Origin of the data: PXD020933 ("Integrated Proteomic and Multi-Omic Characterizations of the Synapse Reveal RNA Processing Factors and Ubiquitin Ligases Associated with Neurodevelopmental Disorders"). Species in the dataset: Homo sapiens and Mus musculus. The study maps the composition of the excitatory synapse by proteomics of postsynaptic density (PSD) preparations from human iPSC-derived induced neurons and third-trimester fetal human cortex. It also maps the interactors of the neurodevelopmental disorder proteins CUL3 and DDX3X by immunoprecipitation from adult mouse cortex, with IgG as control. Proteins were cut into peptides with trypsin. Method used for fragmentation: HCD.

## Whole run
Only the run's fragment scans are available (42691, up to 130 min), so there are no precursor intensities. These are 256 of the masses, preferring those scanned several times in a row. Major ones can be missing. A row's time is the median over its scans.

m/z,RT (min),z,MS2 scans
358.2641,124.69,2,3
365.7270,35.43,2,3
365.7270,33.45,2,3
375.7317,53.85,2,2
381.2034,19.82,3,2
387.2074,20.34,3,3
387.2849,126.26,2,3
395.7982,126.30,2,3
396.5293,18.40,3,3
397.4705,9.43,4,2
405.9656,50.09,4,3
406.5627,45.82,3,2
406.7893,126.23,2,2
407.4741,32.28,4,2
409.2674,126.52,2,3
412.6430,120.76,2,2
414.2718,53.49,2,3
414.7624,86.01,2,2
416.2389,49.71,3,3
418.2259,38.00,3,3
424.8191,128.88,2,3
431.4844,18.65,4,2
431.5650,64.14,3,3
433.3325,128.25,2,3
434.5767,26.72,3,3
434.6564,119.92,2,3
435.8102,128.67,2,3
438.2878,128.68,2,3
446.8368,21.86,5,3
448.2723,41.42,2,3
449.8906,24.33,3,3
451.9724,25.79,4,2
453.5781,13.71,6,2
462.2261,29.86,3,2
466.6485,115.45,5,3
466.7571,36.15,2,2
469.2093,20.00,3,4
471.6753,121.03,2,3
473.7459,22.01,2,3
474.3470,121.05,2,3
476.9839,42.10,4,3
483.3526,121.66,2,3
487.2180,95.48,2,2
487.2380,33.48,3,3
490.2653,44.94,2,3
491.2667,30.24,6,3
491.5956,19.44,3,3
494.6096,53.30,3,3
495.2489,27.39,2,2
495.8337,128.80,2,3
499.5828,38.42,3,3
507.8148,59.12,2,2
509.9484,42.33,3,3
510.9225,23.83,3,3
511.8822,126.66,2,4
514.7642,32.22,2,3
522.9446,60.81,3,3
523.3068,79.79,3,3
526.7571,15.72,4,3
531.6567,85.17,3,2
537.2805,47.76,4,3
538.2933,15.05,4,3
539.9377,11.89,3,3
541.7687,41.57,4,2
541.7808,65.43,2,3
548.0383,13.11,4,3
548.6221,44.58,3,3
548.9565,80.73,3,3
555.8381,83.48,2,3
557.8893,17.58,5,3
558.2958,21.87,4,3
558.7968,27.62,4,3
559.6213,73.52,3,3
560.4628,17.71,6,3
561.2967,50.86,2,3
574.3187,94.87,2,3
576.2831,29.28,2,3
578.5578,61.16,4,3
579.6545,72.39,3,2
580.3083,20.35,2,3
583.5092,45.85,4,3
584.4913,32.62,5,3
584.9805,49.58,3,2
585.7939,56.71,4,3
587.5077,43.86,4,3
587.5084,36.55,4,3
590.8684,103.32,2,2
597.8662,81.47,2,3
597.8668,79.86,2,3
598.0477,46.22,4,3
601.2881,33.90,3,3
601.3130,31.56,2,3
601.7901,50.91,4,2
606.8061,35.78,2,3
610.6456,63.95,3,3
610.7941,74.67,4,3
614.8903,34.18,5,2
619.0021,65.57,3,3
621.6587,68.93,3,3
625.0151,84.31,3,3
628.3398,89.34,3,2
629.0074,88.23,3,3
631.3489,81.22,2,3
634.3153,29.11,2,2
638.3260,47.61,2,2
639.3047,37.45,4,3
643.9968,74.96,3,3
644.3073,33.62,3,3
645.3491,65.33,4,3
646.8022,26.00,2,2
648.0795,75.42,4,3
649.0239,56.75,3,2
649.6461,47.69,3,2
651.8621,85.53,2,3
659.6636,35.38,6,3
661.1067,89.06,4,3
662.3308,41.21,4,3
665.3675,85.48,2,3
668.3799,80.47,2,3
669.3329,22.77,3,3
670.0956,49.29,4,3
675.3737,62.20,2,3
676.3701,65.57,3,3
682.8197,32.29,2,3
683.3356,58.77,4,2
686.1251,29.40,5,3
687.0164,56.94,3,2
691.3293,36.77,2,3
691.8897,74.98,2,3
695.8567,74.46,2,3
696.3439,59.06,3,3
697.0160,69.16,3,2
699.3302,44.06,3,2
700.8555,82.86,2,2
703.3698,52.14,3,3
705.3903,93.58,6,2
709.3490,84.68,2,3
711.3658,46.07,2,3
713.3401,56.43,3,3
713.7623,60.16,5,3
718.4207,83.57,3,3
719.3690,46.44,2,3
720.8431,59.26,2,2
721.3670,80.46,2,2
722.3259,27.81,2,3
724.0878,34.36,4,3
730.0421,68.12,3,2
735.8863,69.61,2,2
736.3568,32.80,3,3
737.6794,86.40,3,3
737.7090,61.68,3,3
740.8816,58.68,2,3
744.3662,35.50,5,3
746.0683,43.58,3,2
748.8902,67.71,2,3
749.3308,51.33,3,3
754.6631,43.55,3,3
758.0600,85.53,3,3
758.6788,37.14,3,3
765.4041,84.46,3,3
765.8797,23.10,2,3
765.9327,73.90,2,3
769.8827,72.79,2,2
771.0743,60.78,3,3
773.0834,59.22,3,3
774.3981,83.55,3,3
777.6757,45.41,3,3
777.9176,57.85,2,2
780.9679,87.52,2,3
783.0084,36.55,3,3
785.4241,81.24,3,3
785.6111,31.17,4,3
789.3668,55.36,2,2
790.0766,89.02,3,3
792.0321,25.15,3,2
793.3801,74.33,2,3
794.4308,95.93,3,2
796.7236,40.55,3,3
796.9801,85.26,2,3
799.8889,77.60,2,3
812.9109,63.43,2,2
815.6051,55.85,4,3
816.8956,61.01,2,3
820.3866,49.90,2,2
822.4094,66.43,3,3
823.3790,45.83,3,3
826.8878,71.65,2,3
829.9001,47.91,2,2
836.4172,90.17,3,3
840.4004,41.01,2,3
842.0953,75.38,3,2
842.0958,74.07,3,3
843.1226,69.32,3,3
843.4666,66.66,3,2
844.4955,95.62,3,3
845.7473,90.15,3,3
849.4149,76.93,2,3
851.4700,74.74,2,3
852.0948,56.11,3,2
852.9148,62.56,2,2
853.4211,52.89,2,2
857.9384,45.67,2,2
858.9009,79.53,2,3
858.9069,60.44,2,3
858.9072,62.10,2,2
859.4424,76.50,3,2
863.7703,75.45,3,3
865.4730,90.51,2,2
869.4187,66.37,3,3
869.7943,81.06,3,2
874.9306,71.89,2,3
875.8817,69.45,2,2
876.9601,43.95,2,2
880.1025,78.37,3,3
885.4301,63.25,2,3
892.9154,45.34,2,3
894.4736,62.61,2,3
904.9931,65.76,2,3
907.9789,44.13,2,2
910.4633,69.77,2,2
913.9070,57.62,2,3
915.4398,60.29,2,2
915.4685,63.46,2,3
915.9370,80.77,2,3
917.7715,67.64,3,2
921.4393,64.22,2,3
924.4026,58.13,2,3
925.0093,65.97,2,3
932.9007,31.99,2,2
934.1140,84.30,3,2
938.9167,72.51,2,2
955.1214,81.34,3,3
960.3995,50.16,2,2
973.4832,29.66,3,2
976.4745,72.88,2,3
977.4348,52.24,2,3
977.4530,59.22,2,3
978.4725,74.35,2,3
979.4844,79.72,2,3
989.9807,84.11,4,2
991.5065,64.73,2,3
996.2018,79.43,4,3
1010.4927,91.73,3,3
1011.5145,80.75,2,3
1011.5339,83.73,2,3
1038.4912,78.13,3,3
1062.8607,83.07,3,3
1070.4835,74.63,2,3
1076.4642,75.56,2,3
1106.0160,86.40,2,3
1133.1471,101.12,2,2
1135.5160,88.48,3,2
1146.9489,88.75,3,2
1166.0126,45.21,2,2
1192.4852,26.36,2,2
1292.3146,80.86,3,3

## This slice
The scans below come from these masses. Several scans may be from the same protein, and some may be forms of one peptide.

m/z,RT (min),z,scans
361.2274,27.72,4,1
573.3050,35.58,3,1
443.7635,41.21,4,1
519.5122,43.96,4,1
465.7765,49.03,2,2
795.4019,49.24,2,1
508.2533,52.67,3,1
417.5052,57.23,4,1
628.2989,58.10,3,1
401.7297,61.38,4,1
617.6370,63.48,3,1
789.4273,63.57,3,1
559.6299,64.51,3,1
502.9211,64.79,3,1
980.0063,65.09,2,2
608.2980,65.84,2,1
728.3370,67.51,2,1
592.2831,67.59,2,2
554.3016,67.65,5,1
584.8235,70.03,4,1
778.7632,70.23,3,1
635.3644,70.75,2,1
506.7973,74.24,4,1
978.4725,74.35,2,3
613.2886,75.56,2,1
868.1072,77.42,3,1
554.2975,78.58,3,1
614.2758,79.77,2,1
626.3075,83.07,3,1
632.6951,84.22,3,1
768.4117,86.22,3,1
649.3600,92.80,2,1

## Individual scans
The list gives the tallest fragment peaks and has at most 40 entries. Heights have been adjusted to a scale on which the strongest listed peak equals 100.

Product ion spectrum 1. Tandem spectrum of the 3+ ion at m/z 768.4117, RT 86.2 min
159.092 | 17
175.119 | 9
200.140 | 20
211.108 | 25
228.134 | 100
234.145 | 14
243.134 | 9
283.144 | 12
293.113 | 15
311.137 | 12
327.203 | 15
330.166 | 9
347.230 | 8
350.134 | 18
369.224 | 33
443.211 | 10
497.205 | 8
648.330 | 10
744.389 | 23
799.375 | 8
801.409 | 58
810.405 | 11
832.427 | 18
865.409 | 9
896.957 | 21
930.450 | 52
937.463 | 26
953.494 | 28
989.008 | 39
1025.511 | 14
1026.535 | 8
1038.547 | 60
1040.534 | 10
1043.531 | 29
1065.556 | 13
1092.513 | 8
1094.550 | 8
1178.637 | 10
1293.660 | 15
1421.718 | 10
Best match: VQVALEELQDLKGVW(+31.99)SELSK
Est. probability: 85%
Other candidates: anything else - 15%
What each peak is:
234.145,y2
347.230,y3
937.463,y8
1065.556,y9
1178.637,y10
1293.660,y11
1421.718,y12
832.427,y14^2
896.957,y15^2
953.494,y16^2
989.008,y17^2
1038.547,y18^2
228.134,b2
327.203,b3
211.108,b2-17
1026.535,b18-18^2
200.140,a2
243.134,internal LE
330.166,internal SEL
443.211,internal ALEE
159.092,imm. W

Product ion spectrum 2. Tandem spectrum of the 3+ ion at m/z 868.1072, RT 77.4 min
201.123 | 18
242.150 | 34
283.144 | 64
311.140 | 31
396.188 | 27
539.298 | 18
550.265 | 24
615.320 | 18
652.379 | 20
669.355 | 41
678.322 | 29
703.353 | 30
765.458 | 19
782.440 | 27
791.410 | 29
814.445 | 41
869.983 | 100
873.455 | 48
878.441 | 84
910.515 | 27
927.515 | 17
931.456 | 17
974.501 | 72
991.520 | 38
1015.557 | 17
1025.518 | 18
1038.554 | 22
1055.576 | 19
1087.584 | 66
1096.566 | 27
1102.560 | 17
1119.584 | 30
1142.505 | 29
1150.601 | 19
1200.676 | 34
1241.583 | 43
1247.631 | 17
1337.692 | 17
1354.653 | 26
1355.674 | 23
Best match: FYFDPKQTDVLQQLSIQM(+15.99)ANAK with an M+1 precursor
Est. probability: 90%
What each peak is:
550.265,y5
678.322,y6
791.410,y7
878.441,y8
991.520,y9
1119.584,y10
1247.631,y11
311.140,b2
1142.505,b9
1241.583,b10
1354.653,b11
201.123,y2-17
814.445,y8-64
974.501,y9-17
1055.576,y10-64
1102.560,y10-17
615.320,y11-18^2
283.144,a2
242.150,internal LQ
669.355,internal PKQTDV

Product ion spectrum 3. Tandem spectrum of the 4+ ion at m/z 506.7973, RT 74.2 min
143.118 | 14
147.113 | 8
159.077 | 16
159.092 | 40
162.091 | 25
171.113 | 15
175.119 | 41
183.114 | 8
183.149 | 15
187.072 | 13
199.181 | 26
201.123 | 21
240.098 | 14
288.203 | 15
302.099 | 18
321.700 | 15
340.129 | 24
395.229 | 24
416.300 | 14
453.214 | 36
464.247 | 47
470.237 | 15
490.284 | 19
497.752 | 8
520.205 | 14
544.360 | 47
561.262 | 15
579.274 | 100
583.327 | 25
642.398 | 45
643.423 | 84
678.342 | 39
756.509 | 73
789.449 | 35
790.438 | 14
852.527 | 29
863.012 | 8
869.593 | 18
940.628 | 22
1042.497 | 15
Best match: LGEDLNKWQALLVQIRK
Est. probability: 99%
What each peak is:
147.113,y1
416.300,y3
544.360,y4
643.423,y5
756.509,y6
869.593,y7
940.628,y8
863.012,y14^2
171.113,b2
470.237,b8-17^2
143.118,a2
302.099,internal GED
159.092,imm. W

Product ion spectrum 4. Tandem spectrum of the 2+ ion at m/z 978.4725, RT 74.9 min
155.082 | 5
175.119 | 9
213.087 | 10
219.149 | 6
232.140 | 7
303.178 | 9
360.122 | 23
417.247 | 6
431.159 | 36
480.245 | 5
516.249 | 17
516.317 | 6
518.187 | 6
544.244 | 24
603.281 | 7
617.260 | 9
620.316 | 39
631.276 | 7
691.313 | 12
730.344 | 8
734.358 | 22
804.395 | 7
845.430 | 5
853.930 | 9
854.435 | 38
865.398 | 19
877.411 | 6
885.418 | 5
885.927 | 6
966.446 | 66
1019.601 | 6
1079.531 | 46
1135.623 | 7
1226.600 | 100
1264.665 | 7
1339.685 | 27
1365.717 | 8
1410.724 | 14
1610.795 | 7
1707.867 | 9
Best match: VSPDM(+15.99)AIFITMNPGYAGR
Est. probability: 99%
What each peak is:
175.119,y1
232.140,y2
303.178,y3
620.316,y6
734.358,y7
865.398,y8
966.446,y9
1079.531,y10
1226.600,y11
1339.685,y12
1410.724,y13
885.418,y16^2
617.260,b6
730.344,b7
877.411,b8
155.082,internal PG
213.087,internal PD
360.122,internal PDM(+15.99)
431.159,internal PDM(+15.99)A
544.244,internal PDM(+15.99)AI
691.313,internal PDM(+15.99)AIF
885.927,y16^2 13C

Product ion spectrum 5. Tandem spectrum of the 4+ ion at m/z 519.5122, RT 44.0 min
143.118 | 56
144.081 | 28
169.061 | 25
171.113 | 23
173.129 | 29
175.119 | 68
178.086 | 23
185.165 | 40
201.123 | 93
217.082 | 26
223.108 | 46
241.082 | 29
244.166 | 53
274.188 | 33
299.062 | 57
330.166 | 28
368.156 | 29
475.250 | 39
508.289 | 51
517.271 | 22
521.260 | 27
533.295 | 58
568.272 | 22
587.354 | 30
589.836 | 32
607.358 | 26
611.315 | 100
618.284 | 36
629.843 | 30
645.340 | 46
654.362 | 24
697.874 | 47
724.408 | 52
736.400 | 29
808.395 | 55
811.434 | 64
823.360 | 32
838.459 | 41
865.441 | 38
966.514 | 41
Best match: EGEEVM(+15.99)FKTPVSITEHPK with an M+1 precursor
Est. probability: 60%
Other candidates: anything else - 40%
What each peak is:
244.166,y2
611.315,y5
724.408,y6
811.434,y7
169.061,b2-18

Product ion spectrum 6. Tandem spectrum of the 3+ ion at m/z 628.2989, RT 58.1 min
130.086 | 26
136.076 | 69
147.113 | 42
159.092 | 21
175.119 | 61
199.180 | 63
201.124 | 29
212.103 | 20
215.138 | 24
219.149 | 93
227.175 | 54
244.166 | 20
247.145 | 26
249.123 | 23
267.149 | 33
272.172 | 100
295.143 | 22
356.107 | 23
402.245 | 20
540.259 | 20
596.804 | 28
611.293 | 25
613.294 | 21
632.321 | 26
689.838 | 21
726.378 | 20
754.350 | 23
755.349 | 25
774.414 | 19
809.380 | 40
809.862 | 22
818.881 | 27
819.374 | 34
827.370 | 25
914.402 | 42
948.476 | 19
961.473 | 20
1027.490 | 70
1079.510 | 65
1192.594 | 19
Best match: VFEEDALSW(+31.99)EDKLNR
Est. probability: 90%
What each peak is:
175.119,y1
402.245,y3
774.414,y6
1079.510,y8
540.259,y8^2
1192.594,y9
596.804,y9^2
632.321,y10^2
689.838,y11^2
754.350,y12^2
818.881,y13^2
247.145,b2
809.862,y13-18^2
219.149,a2
159.092,imm. W

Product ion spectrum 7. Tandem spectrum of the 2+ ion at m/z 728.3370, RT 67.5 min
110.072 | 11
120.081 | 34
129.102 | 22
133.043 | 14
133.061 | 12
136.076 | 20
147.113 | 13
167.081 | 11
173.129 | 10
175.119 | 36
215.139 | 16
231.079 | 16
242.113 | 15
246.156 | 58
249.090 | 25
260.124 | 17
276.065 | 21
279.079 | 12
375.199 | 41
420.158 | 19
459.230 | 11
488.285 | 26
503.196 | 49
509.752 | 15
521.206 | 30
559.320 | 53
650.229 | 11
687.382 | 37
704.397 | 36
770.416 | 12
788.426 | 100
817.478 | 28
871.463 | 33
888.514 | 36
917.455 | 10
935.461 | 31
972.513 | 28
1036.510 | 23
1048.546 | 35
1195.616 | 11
Best match: C(+39.99)YLTM(+15.99)TQALEAR
Est. probability: 70%
Other candidates: anything else - 30%
What each peak is:
175.119,y1
246.156,y2
375.199,y3
488.285,y4
559.320,y5
687.382,y6
788.426,y7
935.461,y8
1036.510,y9
420.158,b3
521.206,b4
770.416,y7-18
871.463,y8-64
917.455,y8-18
459.230,y8-18^2
972.513,y9-64
509.752,y9-18^2
503.196,b4-18
650.229,b5-18
279.079,a2
215.139,internal LT
231.079,internal TM(+15.99)-18
249.090,internal TM(+15.99)
136.076,imm. Y

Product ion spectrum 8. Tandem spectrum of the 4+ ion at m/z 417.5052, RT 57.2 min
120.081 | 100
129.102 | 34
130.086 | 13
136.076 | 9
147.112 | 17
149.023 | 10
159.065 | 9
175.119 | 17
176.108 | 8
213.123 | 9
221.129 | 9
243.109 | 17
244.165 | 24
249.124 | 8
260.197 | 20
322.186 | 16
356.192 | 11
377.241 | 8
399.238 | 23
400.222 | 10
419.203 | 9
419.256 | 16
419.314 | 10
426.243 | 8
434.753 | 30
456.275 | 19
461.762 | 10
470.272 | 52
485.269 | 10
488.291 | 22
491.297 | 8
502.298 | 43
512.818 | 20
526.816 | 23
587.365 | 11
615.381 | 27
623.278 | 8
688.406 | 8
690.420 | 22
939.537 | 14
Best match: KLRQNLDALLNQLK
Est. probability: 99%
What each peak is:
147.112,y1
260.197,y2
502.298,y4
615.381,y5
377.241,b6^2
434.753,b7^2
939.537,b8
470.272,b8^2
526.816,b9^2
129.102,y1-18
130.086,y1-17
485.269,y4-17
426.243,b7-17^2
461.762,b8-17^2
356.192,internal QNL

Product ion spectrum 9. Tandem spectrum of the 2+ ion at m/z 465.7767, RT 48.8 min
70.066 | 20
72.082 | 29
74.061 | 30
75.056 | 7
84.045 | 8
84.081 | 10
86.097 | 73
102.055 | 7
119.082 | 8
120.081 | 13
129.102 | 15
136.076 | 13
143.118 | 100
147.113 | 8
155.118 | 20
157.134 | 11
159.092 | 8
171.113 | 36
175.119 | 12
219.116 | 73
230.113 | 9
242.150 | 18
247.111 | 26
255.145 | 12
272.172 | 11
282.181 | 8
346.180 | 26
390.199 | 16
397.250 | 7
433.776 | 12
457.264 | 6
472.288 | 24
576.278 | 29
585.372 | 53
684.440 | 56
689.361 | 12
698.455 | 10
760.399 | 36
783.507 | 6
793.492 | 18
Best match: M(+15.99)VVLSLPR
Est. probability: 99%
What each peak is:
175.119,y1
272.172,y2
472.288,y4
585.372,y5
684.440,y6
783.507,y7
247.111,b2
346.180,b3
255.145,y2-17
282.181,b3-64
219.116,a2
433.776,prec-64^2
457.264,prec-17^2
70.066,imm. P
72.082,imm. V
86.097,imm. L/I
Apparently also in the isolation window: GIALWGGEK (2+, m/z 465.76): y1 147.113, b2 171.113, b3 242.150, y4 390.199, y5 576.278, y6 689.361, y7 760.399

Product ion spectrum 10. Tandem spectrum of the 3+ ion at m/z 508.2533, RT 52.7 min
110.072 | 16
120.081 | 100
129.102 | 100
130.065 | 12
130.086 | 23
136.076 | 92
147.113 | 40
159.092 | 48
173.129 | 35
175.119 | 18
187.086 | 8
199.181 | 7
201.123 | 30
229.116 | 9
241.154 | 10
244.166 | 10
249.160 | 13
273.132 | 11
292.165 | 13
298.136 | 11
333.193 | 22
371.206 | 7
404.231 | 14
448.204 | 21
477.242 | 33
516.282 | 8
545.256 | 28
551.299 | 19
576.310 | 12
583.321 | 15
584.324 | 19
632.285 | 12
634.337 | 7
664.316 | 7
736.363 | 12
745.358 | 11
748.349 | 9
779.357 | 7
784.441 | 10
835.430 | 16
Best match: YKLYQEM(+15.99)FAWK
Est. probability: 99%
What each peak is:
147.113,y1
333.193,y2
404.231,y3
551.299,y4
292.165,b2
129.102,y1-18
130.086,y1-17
634.337,y5-64
120.081,imm. F
136.076,imm. Y
159.092,imm. W

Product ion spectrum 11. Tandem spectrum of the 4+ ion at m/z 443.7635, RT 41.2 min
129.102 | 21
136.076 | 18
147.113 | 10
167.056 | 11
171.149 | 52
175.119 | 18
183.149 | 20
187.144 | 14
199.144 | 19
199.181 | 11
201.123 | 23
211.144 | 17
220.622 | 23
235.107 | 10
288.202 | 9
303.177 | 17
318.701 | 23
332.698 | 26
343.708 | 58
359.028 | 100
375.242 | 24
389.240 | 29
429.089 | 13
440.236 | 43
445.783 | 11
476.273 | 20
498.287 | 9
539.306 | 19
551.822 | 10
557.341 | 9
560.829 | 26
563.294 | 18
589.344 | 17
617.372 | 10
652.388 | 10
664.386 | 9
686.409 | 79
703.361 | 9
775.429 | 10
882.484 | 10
Best match: RKLEHLITELVHQR
Est. probability: 99%
What each peak is:
175.119,y1
303.177,y2
440.236,y3
220.622,y3^2
539.306,y4
652.388,y5
882.484,y7
498.287,y8^2
664.386,b5
332.698,b5^2
389.240,b6^2
445.783,b7^2
560.829,b9^2
617.372,b10^2
551.822,b9-18^2

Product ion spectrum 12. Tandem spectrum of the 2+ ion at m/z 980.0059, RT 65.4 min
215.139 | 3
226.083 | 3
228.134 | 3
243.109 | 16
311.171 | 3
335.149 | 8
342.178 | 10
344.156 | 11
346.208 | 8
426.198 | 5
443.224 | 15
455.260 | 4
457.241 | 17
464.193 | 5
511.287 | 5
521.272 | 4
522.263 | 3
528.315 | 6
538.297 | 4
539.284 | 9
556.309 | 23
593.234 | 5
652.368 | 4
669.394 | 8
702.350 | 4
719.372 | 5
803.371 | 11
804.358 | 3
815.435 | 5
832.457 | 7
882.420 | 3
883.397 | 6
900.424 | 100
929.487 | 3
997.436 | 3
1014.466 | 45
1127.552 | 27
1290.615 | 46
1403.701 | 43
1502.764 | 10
Best match: ITNQVIYLNPPIEEC(+57.02)R
Est. probability: 99%
What each peak is:
335.149,y2
464.193,y3
593.234,y4
803.371,y6
900.424,y7
1014.466,y8
1127.552,y9
1290.615,y10
1403.701,y11
702.350,y11^2
1502.764,y12
215.139,b2
457.241,b4
556.309,b5
669.394,b6
832.457,b7
882.420,y7-18
883.397,y7-17
997.436,y8-17
311.171,b3-18
538.297,b5-18
539.284,b5-17
652.368,b6-17
815.435,b7-17
528.315,a5
228.134,internal QV
243.109,internal NQ
342.178,internal NQV
344.156,internal TNQ
443.224,internal TNQV
455.260,internal NQVI

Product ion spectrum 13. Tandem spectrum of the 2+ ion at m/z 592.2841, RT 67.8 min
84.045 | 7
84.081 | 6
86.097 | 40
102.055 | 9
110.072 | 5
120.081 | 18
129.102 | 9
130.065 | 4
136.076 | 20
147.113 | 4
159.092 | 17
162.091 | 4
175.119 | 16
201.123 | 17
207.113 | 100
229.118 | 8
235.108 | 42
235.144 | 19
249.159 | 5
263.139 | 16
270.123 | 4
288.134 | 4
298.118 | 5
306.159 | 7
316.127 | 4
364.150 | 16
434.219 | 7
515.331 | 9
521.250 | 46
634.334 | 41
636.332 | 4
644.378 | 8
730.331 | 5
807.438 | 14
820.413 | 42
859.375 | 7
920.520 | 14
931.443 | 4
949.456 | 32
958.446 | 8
Best match: SFEWLSQMR
Est. probability: 99%
What each peak is:
175.119,y1
306.159,y2
434.219,y3
521.250,y4
634.334,y5
820.413,y6
949.456,y7
235.108,b2
364.150,b3
931.443,y7-18
207.113,a2
201.123,internal LS
288.134,internal EW-28
298.118,internal EW-18
316.127,internal EW
84.045,imm. E-18
86.097,imm. L/I
102.055,imm. E
120.081,imm. F
159.092,imm. W

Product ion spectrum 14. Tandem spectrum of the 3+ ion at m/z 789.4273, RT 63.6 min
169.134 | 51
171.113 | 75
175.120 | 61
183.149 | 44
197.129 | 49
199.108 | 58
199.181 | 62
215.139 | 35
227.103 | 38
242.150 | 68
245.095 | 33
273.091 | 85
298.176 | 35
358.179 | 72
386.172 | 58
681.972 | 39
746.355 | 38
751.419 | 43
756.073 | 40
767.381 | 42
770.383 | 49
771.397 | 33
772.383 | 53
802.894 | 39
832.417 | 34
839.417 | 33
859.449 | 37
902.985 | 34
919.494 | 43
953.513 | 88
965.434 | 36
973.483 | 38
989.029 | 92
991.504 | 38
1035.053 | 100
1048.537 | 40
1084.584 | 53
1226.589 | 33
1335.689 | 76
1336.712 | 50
Best match: unassigned

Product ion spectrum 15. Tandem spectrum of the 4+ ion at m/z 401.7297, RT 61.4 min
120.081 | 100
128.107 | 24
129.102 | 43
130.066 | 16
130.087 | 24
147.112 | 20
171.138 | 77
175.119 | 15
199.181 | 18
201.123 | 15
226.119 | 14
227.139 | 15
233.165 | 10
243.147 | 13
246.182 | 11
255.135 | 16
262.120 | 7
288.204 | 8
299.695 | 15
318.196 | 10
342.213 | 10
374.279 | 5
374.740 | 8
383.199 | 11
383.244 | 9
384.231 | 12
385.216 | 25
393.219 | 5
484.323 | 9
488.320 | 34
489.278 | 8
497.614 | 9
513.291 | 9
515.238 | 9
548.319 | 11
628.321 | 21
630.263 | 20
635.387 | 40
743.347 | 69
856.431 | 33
Best match: LIRGWDDLFNKVK
Est. probability: 99%
What each peak is:
147.112,y1
246.182,y2
374.279,y3
488.320,y4
635.387,y5
318.196,y5^2
374.740,y6^2
497.614,y12^3
856.431,b7
129.102,y1-18
130.087,y1-17
199.181,a2
342.213,internal NKV
513.291,internal IRGW
515.238,internal RGWD
120.081,imm. F

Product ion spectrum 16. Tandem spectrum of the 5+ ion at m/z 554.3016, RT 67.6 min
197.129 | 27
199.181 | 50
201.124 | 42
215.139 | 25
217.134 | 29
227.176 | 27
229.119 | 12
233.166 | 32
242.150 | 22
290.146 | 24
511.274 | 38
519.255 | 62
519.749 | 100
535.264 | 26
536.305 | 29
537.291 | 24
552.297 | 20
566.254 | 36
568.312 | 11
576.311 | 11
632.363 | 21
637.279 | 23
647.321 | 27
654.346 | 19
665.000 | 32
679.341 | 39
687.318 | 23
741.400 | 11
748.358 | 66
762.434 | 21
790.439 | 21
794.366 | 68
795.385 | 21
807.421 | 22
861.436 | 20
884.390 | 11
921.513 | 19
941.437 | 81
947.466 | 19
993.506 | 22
Best match: not identified

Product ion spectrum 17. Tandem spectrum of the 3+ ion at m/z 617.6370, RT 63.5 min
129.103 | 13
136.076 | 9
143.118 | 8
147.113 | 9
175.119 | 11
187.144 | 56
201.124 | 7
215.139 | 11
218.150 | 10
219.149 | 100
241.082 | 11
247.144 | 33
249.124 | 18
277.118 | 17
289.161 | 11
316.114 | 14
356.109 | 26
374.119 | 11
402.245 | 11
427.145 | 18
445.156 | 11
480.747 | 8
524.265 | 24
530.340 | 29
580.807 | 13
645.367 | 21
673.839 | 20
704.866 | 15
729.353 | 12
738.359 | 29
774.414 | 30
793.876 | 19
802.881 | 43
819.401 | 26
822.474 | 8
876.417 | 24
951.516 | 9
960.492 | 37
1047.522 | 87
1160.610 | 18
Relative to scan 6, the neutral mass is about 31.99 Da lighter. Shared peaks include that scan's b2, y1, y3 and y6. Moved by the same mass, divided by the ion's charge: that scan's y8 to 1047.522, y8^2 to 524.265, y9 to 1160.610, y9^2 to 580.807, y11^2 to 673.839.
Best match: VFEEDALSWEDKLNR
Est. probability: 99%
What each peak is:
175.119,y1
289.161,y2
402.245,y3
530.340,y4
645.367,y5
774.414,y6
960.492,y7
480.747,y7^2
1047.522,y8
524.265,y8^2
1160.610,y9
580.807,y9^2
673.839,y11^2
738.359,y12^2
802.881,y13^2
876.417,y14^2
247.144,b2
729.353,y12-18^2
793.876,y13-18^2
219.149,a2
201.124,internal LS
249.124,internal FE-28
277.118,internal FE
316.114,internal EDA
356.109,internal EED-18
374.119,internal EED
445.156,internal EEDA

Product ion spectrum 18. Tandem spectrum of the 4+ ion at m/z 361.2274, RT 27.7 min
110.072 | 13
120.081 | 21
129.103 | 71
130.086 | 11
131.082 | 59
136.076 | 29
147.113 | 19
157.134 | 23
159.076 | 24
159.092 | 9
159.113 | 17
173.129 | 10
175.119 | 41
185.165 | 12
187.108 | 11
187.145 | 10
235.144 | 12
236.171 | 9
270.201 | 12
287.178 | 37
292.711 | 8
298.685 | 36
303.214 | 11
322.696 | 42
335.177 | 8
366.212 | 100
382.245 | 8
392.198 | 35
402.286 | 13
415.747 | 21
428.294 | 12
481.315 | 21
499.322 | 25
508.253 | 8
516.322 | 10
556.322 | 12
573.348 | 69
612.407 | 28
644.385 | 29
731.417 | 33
Best match: ALKSVLVSAGNVKR
Est. probability: 99%
What each peak is:
175.119,y1
303.214,y2
402.286,y3
516.322,y4
573.348,y5
287.178,y5^2
644.385,y6
322.696,y6^2
731.417,y7
366.212,y7^2
415.747,y8^2
499.322,b5
612.407,b6
556.322,y5-17
382.245,b4-18
481.315,b5-18
157.134,a2
131.082,internal SA-28
159.076,internal SA
159.113,internal SV-28
187.108,internal SV

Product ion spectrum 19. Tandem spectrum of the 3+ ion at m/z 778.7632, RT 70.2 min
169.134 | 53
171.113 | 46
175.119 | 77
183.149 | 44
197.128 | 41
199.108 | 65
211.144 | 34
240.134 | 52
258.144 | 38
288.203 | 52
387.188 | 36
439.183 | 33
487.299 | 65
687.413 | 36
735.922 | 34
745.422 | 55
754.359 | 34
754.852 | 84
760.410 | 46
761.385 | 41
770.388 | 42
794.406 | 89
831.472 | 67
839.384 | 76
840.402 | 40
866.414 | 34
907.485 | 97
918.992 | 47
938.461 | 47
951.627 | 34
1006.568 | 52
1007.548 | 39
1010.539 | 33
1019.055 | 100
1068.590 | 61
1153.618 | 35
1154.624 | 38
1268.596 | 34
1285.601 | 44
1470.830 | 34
Best match: TPVSITEHPKINEWLTLVEK
Est. probability: 60%
Other candidates: anything else - 40%
What each peak is:
918.992,y15^2
1019.055,y17^2
1068.590,y18^2
199.108,b2
258.144,y2-18
1010.539,y17-17^2
171.113,a2

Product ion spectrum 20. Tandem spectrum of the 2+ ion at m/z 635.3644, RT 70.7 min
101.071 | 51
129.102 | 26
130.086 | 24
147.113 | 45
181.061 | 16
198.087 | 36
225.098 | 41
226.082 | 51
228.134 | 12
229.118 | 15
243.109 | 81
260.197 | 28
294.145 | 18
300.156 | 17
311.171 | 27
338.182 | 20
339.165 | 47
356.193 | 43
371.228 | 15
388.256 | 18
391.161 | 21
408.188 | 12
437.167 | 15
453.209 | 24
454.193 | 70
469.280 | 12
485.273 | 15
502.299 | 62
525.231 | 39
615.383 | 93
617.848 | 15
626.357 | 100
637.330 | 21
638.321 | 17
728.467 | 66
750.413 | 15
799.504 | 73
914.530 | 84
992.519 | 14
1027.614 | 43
Against scan 8, this peptide measures about 397.28 Da lighter. Shared peaks include scan 8's y1, y2, y4 and y5.
Best match: QNLDALLNQLK
Est. probability: 99%
What each peak is:
147.113,y1
260.197,y2
388.256,y3
502.299,y4
615.383,y5
728.467,y6
799.504,y7
914.530,y8
1027.614,y9
243.109,b2
356.193,b3
129.102,y1-18
130.086,y1-17
371.228,y3-17
485.273,y4-17
225.098,b2-18
226.082,b2-17
338.182,b3-18
339.165,b3-17
453.209,b4-18
454.193,b4-17
525.231,b5-17
637.330,b6-18
638.321,b6-17
750.413,b7-18
992.519,b9-18
101.071,a1
626.357,prec-18^2
228.134,internal NL
229.118,internal LD
300.156,internal LDA
469.280,internal LLNQ

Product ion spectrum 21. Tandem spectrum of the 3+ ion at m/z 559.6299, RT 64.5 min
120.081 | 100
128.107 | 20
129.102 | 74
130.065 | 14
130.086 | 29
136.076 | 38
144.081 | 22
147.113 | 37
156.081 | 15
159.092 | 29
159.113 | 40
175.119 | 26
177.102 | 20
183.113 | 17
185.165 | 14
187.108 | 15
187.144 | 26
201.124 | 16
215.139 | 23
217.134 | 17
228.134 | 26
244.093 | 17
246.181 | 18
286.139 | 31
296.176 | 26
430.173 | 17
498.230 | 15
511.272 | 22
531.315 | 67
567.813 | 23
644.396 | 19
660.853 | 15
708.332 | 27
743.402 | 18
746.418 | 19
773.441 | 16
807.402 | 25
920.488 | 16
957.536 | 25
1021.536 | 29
Best match: INEWLTLVEKEM(+15.99)R
Est. probability: 99%
What each peak is:
175.119,y1
708.332,y5
807.402,y6
920.488,y7
1021.536,y8
511.272,y8^2
567.813,y9^2
660.853,y10^2
228.134,b2
743.402,y6-64
957.536,y8-64
430.173,internal NEW
159.092,imm. W

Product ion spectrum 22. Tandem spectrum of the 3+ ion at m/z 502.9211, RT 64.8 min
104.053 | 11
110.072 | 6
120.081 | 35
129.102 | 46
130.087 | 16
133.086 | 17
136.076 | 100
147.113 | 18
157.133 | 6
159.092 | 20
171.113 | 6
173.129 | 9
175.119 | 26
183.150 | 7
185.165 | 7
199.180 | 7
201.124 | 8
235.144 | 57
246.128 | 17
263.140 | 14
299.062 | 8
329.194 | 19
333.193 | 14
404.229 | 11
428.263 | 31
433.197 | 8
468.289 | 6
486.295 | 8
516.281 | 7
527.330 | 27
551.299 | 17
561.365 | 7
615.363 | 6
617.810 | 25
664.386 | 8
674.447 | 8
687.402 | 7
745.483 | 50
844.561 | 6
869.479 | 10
Relative to scan 10, the neutral mass is about 16.00 Da lighter. Recurring here: that scan's y1, y2, y3 and y4.
Best match: YKLYQEMFAWK
Est. probability: 90%
What each peak is:
147.113,y1
333.193,y2
404.229,y3
551.299,y4
129.102,y1-18
130.087,y1-17
104.053,imm. M
120.081,imm. F
136.076,imm. Y
159.092,imm. W

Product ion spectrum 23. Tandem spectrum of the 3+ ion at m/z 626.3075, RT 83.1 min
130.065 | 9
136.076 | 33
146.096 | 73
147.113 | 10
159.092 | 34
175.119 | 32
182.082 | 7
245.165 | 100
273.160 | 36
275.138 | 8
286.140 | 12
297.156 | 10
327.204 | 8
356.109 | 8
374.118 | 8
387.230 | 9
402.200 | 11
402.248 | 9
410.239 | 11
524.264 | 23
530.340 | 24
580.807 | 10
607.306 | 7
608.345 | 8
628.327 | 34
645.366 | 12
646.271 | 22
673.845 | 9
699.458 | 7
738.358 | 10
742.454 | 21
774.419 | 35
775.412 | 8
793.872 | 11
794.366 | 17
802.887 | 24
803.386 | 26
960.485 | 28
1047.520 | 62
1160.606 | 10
Relative to scan 17, the neutral mass is about 26.01 Da heavier. Shared peaks include that scan's y7, y8, y8^2, y9, y9^2, y11^2, y12^2 and y13^2. Shifted by that mass: that scan's b2 to 273.160.
Best match: (+26.02)-VFEEDALSWEDKLNR
Est. probability: 85%
Other candidates: anything else - 15%
What each peak is:
175.119,y1
402.248,y3
530.340,y4
645.366,y5
774.419,y6
960.485,y7
1047.520,y8
524.264,y8^2
1160.606,y9
580.807,y9^2
673.845,y11^2
738.358,y12^2
802.887,y13^2
273.160,b2
402.200,b3
646.271,b5
793.872,y13-18^2
794.366,y13-17^2
245.165,a2
356.109,internal EED-18
374.118,internal EED
159.092,imm. W
803.386,y13^2 13C

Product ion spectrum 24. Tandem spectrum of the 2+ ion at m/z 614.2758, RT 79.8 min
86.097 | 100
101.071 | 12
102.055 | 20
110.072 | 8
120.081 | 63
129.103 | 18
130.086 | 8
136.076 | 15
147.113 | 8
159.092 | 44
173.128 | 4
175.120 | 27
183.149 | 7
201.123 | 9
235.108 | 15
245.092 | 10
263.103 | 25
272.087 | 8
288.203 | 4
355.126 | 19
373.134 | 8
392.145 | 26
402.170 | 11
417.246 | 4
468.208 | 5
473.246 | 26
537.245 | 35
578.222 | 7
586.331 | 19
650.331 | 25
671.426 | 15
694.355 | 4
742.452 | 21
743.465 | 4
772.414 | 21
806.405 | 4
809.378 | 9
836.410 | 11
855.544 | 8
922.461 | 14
Best match: (+27.99)-SFEWLSQM(+15.99)R
Est. probability: 80%
Other candidates: S(+27.99)FEWLSQM(+15.99)R - 10%
What each peak is (top candidate):
175.120,y1
537.245,y4
650.331,y5
836.410,y6
263.103,b2
392.145,b3
578.222,b4
473.246,y4-64
586.331,y5-64
772.414,y6-64
245.092,b2-18
235.108,a2
173.128,internal LS-28
201.123,internal LS
86.097,imm. L/I
101.071,imm. Q
102.055,imm. E
120.081,imm. F
159.092,imm. W

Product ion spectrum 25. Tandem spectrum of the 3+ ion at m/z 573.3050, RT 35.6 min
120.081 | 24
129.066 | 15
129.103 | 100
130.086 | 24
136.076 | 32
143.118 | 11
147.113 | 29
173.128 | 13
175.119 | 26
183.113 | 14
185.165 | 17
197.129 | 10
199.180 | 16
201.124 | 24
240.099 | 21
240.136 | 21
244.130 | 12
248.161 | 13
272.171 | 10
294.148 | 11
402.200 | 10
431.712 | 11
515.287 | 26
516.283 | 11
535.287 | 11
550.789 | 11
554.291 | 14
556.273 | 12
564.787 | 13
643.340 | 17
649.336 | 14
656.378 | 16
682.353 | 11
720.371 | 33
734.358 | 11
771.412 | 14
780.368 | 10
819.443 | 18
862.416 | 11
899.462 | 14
Best match: KDSAIQQQVANLQM(+15.99)K
Est. probability: 99%
What each peak is:
147.113,y1
294.148,y2
535.287,y4
649.336,y5
720.371,y6
819.443,y7
244.130,b2
402.200,b4
515.287,b5
643.340,b6
771.412,b7
899.462,b8
129.103,y1-18
130.086,y1-17
656.378,y6-64

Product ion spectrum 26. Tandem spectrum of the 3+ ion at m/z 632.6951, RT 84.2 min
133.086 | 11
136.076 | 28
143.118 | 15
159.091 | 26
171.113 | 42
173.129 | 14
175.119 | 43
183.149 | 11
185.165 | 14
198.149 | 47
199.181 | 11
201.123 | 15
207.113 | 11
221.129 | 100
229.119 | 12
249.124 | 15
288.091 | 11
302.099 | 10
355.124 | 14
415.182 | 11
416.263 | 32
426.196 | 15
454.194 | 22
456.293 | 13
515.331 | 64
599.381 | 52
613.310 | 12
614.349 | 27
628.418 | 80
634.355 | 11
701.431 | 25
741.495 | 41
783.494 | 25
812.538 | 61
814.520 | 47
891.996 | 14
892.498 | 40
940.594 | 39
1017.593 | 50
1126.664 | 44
Against scan 3, this peptide measures about 128.10 Da lighter. The peaks in common include that scan's b2. Shifted by that mass: scan 3's y4 to 416.263 (y3 here), y5 to 515.331 (y4 here), y6 to 628.418 (y5 here), y7 to 741.495 (y6 here), y8 to 812.538 (y7 here).
Best match: LGEDLNKWQALLVQIR
Est. probability: 99%
What each peak is:
175.119,y1
416.263,y3
515.331,y4
628.418,y5
741.495,y6
812.538,y7
940.594,y8
1126.664,y9
891.996,y15^2
171.113,b2
415.182,b4
143.118,a2
201.123,internal DL-28
229.119,internal DL
302.099,internal GED
159.091,imm. W

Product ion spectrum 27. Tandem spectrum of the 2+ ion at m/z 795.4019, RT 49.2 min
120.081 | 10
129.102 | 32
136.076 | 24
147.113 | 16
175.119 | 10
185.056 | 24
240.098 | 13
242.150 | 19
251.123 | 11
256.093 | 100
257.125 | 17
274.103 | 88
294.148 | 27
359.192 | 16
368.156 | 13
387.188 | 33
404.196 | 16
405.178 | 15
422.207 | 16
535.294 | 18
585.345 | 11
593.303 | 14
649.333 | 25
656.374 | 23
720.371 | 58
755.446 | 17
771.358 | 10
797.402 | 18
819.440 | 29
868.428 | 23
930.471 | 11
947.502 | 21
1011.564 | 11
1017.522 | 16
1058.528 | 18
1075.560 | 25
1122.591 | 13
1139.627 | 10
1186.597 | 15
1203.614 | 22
Compared with scan 25, the neutral mass is about 128.10 Da lighter. Shared peaks include scan 25's y1, y2, y4, y5, y6 and y7. Shifted by that mass: scan 25's b4 to 274.103 (b3 here), b5 to 387.188 (b4 here), b8 to 771.358 (b7 here).
Best match: DSAIQQQVANLQM(+15.99)K
Est. probability: 99%
What each peak is:
147.113,y1
294.148,y2
422.207,y3
535.294,y4
649.333,y5
720.371,y6
819.440,y7
947.502,y8
1075.560,y9
1203.614,y10
274.103,b3
387.188,b4
771.358,b7
129.102,y1-18
404.196,y3-18
405.178,y3-17
656.374,y6-64
755.446,y7-64
930.471,y8-17
1011.564,y9-64
1058.528,y9-17
1186.597,y10-17
185.056,b2-18
256.093,b3-18
359.192,a4
242.150,internal IQ
257.125,internal QQ

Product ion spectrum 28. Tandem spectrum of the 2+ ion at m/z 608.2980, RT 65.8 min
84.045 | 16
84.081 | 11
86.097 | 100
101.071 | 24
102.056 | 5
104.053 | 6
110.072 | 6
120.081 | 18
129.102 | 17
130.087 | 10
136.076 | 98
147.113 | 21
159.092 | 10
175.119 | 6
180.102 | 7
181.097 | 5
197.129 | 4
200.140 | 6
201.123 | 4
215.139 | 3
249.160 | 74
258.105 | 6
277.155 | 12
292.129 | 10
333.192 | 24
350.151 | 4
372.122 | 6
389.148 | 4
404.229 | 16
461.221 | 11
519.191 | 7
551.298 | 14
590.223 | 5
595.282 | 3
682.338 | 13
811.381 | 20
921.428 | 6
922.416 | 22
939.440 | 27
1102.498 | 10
Against scan 22, the neutral mass is about 291.16 Da lighter. The peaks in common include that scan's y1, y2, y3 and y4.
Best match: LYQEMFAWK
Est. probability: 99%
What each peak is:
147.113,y1
333.192,y2
404.229,y3
551.298,y4
682.338,y5
811.381,y6
939.440,y7
1102.498,y8
277.155,b2
129.102,y1-18
130.087,y1-17
921.428,y7-18
922.416,y7-17
461.221,y7-18^2
249.160,a2
292.129,internal YQ
350.151,internal MFA
389.148,internal QEM
84.045,imm. E-18
84.081,imm. K-17
86.097,imm. L/I
101.071,imm. Q
102.056,imm. E
104.053,imm. M
120.081,imm. F
136.076,imm. Y
159.092,imm. W

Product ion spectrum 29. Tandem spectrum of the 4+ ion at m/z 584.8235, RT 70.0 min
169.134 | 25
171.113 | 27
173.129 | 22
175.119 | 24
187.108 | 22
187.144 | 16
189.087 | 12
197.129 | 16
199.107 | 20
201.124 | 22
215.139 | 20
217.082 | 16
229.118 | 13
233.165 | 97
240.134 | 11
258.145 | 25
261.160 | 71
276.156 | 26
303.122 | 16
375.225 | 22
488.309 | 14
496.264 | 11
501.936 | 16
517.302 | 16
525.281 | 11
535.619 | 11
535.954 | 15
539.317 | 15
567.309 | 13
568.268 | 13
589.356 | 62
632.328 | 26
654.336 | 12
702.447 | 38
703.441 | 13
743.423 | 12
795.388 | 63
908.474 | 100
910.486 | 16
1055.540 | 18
Best match: TPVSITEHPKINEWLTLVEK with an M+2 precursor
Est. probability: 65%
Other candidates: TPVSITEHPKIN(+0.98)EWLTLVEK with an M+1 precursor - 25%
What each peak is (top candidate):
276.156,y2
375.225,y3
488.309,y4
589.356,y5
702.447,y6
199.107,b2
258.145,y2-18
910.486,y15-17^2
171.113,a2

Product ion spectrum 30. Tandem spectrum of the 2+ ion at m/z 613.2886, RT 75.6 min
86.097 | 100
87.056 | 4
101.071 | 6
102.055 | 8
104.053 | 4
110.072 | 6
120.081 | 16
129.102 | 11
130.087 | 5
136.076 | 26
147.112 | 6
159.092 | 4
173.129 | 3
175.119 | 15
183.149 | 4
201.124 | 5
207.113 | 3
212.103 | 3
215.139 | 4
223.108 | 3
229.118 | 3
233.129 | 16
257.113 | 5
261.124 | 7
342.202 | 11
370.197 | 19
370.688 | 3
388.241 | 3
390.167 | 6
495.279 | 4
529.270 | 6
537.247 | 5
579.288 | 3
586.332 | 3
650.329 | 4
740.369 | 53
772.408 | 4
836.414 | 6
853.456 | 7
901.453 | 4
Best match: (+26.02)-SFEWLSQM(+15.99)R
Est. probability: 65%
Other candidates: anything else - 35%
What each peak is:
175.119,y1
537.247,y4
650.329,y5
836.414,y6
261.124,b2
390.167,b3
586.332,y5-64
772.408,y6-64
901.453,y7-64
233.129,a2
173.129,internal LS-28
201.124,internal LS
86.097,imm. L/I
101.071,imm. Q
102.055,imm. E
104.053,imm. M
120.081,imm. F
159.092,imm. W

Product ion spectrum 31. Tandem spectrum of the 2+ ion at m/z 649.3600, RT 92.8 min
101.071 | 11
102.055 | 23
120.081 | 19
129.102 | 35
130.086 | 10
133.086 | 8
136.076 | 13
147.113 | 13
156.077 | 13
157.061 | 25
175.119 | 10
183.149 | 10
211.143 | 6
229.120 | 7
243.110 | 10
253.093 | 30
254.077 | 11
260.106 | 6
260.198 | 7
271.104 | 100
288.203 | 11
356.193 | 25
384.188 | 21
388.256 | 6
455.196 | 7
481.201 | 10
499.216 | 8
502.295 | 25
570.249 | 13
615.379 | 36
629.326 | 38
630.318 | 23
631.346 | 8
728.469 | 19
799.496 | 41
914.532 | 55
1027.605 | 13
Against scan 20, this peptide measures about 27.99 Da heavier. The peaks in common include scan 20's y2, y3, y4, y5, y6, y7, y8 and y9. Shifted by that mass: that scan's b2 to 271.104, b3 to 384.188.
Best match: (+27.99)-QNLDALLNQLK
Est. probability: 90%
What each peak is:
147.113,y1
260.198,y2
388.256,y3
502.295,y4
615.379,y5
728.469,y6
799.496,y7
914.532,y8
1027.605,y9
157.061,b1
271.104,b2
384.188,b3
499.216,b4
570.249,b5
129.102,y1-18
130.086,y1-17
253.093,b2-18
254.077,b2-17
481.201,b4-18
243.110,a2
356.193,a3
229.120,internal LD
101.071,imm. Q

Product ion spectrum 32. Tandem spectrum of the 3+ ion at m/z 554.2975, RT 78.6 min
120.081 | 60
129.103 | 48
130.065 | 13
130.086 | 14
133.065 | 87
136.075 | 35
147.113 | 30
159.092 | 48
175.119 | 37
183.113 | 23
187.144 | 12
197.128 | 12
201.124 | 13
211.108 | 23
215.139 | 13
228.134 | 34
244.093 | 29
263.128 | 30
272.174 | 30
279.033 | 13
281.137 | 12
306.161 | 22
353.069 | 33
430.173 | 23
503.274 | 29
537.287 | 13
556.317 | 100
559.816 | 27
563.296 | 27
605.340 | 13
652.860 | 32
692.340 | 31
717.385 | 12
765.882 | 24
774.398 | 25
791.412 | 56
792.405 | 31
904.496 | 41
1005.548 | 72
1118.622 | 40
Relative to scan 21, the neutral mass is about 16.00 Da lighter. Shared peaks include that scan's b2 and y1. Moved by the same mass, divided by the ion's charge: scan 21's y5 to 692.340, y6 to 791.412, y7 to 904.496, y8 to 1005.548, y8^2 to 503.274.
Best match: INEWLTLVEKEMR
Est. probability: 99%
What each peak is:
175.119,y1
306.161,y2
563.296,y4
692.340,y5
791.412,y6
904.496,y7
1005.548,y8
503.274,y8^2
1118.622,y9
559.816,y9^2
652.860,y10^2
717.385,y11^2
774.398,y12^2
228.134,b2
765.882,y12-17^2
211.108,b2-17
605.340,b10-17^2
187.144,internal LT-28
197.128,internal LT-18
215.139,internal LT
244.093,internal NE
430.173,internal NEW
159.092,imm. W

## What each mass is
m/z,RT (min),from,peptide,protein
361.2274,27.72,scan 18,ALKSVLVSAGNVKR,DYNC1H1
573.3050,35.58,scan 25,KDSAIQQQVANLQM(+15.99)K,DYNC1H1
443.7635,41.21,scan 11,RKLEHLITELVHQR,DYNC1H1
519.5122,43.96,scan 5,EGEEVM(+15.99)FKTPVSITEHPK with an M+1 precursor (uncertain),"DYNC1H1, if the peptide is right"
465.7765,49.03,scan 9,M(+15.99)VVLSLPR,DYNC1H1
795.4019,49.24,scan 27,DSAIQQQVANLQM(+15.99)K,DYNC1H1
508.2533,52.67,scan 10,YKLYQEM(+15.99)FAWK,DYNC1H1
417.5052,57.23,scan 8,KLRQNLDALLNQLK,DYNC1H1
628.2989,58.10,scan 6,VFEEDALSW(+31.99)EDKLNR,DYNC1H1
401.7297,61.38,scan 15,LIRGWDDLFNKVK,DYNC1H1
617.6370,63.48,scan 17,VFEEDALSWEDKLNR,DYNC1H1
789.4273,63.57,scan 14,no label,-
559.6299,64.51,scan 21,INEWLTLVEKEM(+15.99)R,DYNC1H1
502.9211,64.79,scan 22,YKLYQEMFAWK,DYNC1H1
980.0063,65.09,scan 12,ITNQVIYLNPPIEEC(+57.02)R,DYNC1H1
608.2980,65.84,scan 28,LYQEMFAWK,DYNC1H1
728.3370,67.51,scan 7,C(+39.99)YLTM(+15.99)TQALEAR (uncertain),"DYNC1H1, if the peptide is right"
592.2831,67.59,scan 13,SFEWLSQMR,DYNC1H1
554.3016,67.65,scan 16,no label,-
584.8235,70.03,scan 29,TPVSITEHPKINEWLTLVEK with an M+2 precursor (uncertain),DYNC1H1
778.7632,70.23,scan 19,TPVSITEHPKINEWLTLVEK (uncertain),"DYNC1H1, if the peptide is right"
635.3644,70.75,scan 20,QNLDALLNQLK,DYNC1H1
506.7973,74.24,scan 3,LGEDLNKWQALLVQIRK,DYNC1H1
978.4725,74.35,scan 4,VSPDM(+15.99)AIFITMNPGYAGR,DYNC1H1
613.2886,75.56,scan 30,(+26.02)-SFEWLSQM(+15.99)R (uncertain),"DYNC1H1, if the peptide is right"
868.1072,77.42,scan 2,FYFDPKQTDVLQQLSIQM(+15.99)ANAK with an M+1 precursor,DYNC1H1
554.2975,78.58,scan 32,INEWLTLVEKEMR,DYNC1H1
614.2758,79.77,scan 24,(+27.99)-SFEWLSQM(+15.99)R (site uncertain),DYNC1H1
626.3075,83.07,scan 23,(+26.02)-VFEEDALSWEDKLNR,DYNC1H1
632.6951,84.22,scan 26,LGEDLNKWQALLVQIR,DYNC1H1
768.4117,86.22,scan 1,VQVALEELQDLKGVW(+31.99)SELSK,DYNC1H1
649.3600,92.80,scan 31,(+27.99)-QNLDALLNQLK,DYNC1H1

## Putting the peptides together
- Scans 1, 2, 3, 4, 6, 8, 9, 10, 11, 12, 13, 15, 17, 18, 20, 21, 22, 23, 24, 25, 26, 27, 28, 29, 31 and 32: 20 peptides of Cytoplasmic dynein 1 heavy chain 1 (DYNC1H1, Q14204). These scans cover residues 964-998, 1072-1088, 1228-1242, 1319-1338, 1358-1371, 1486-1498, 1515-1529, 1688-1710, 1806-1819, 1835-1865, 2008-2025 and 2092-2105 of its 4646 residues. Scans 5, 7, 19 and 30 may belong here too.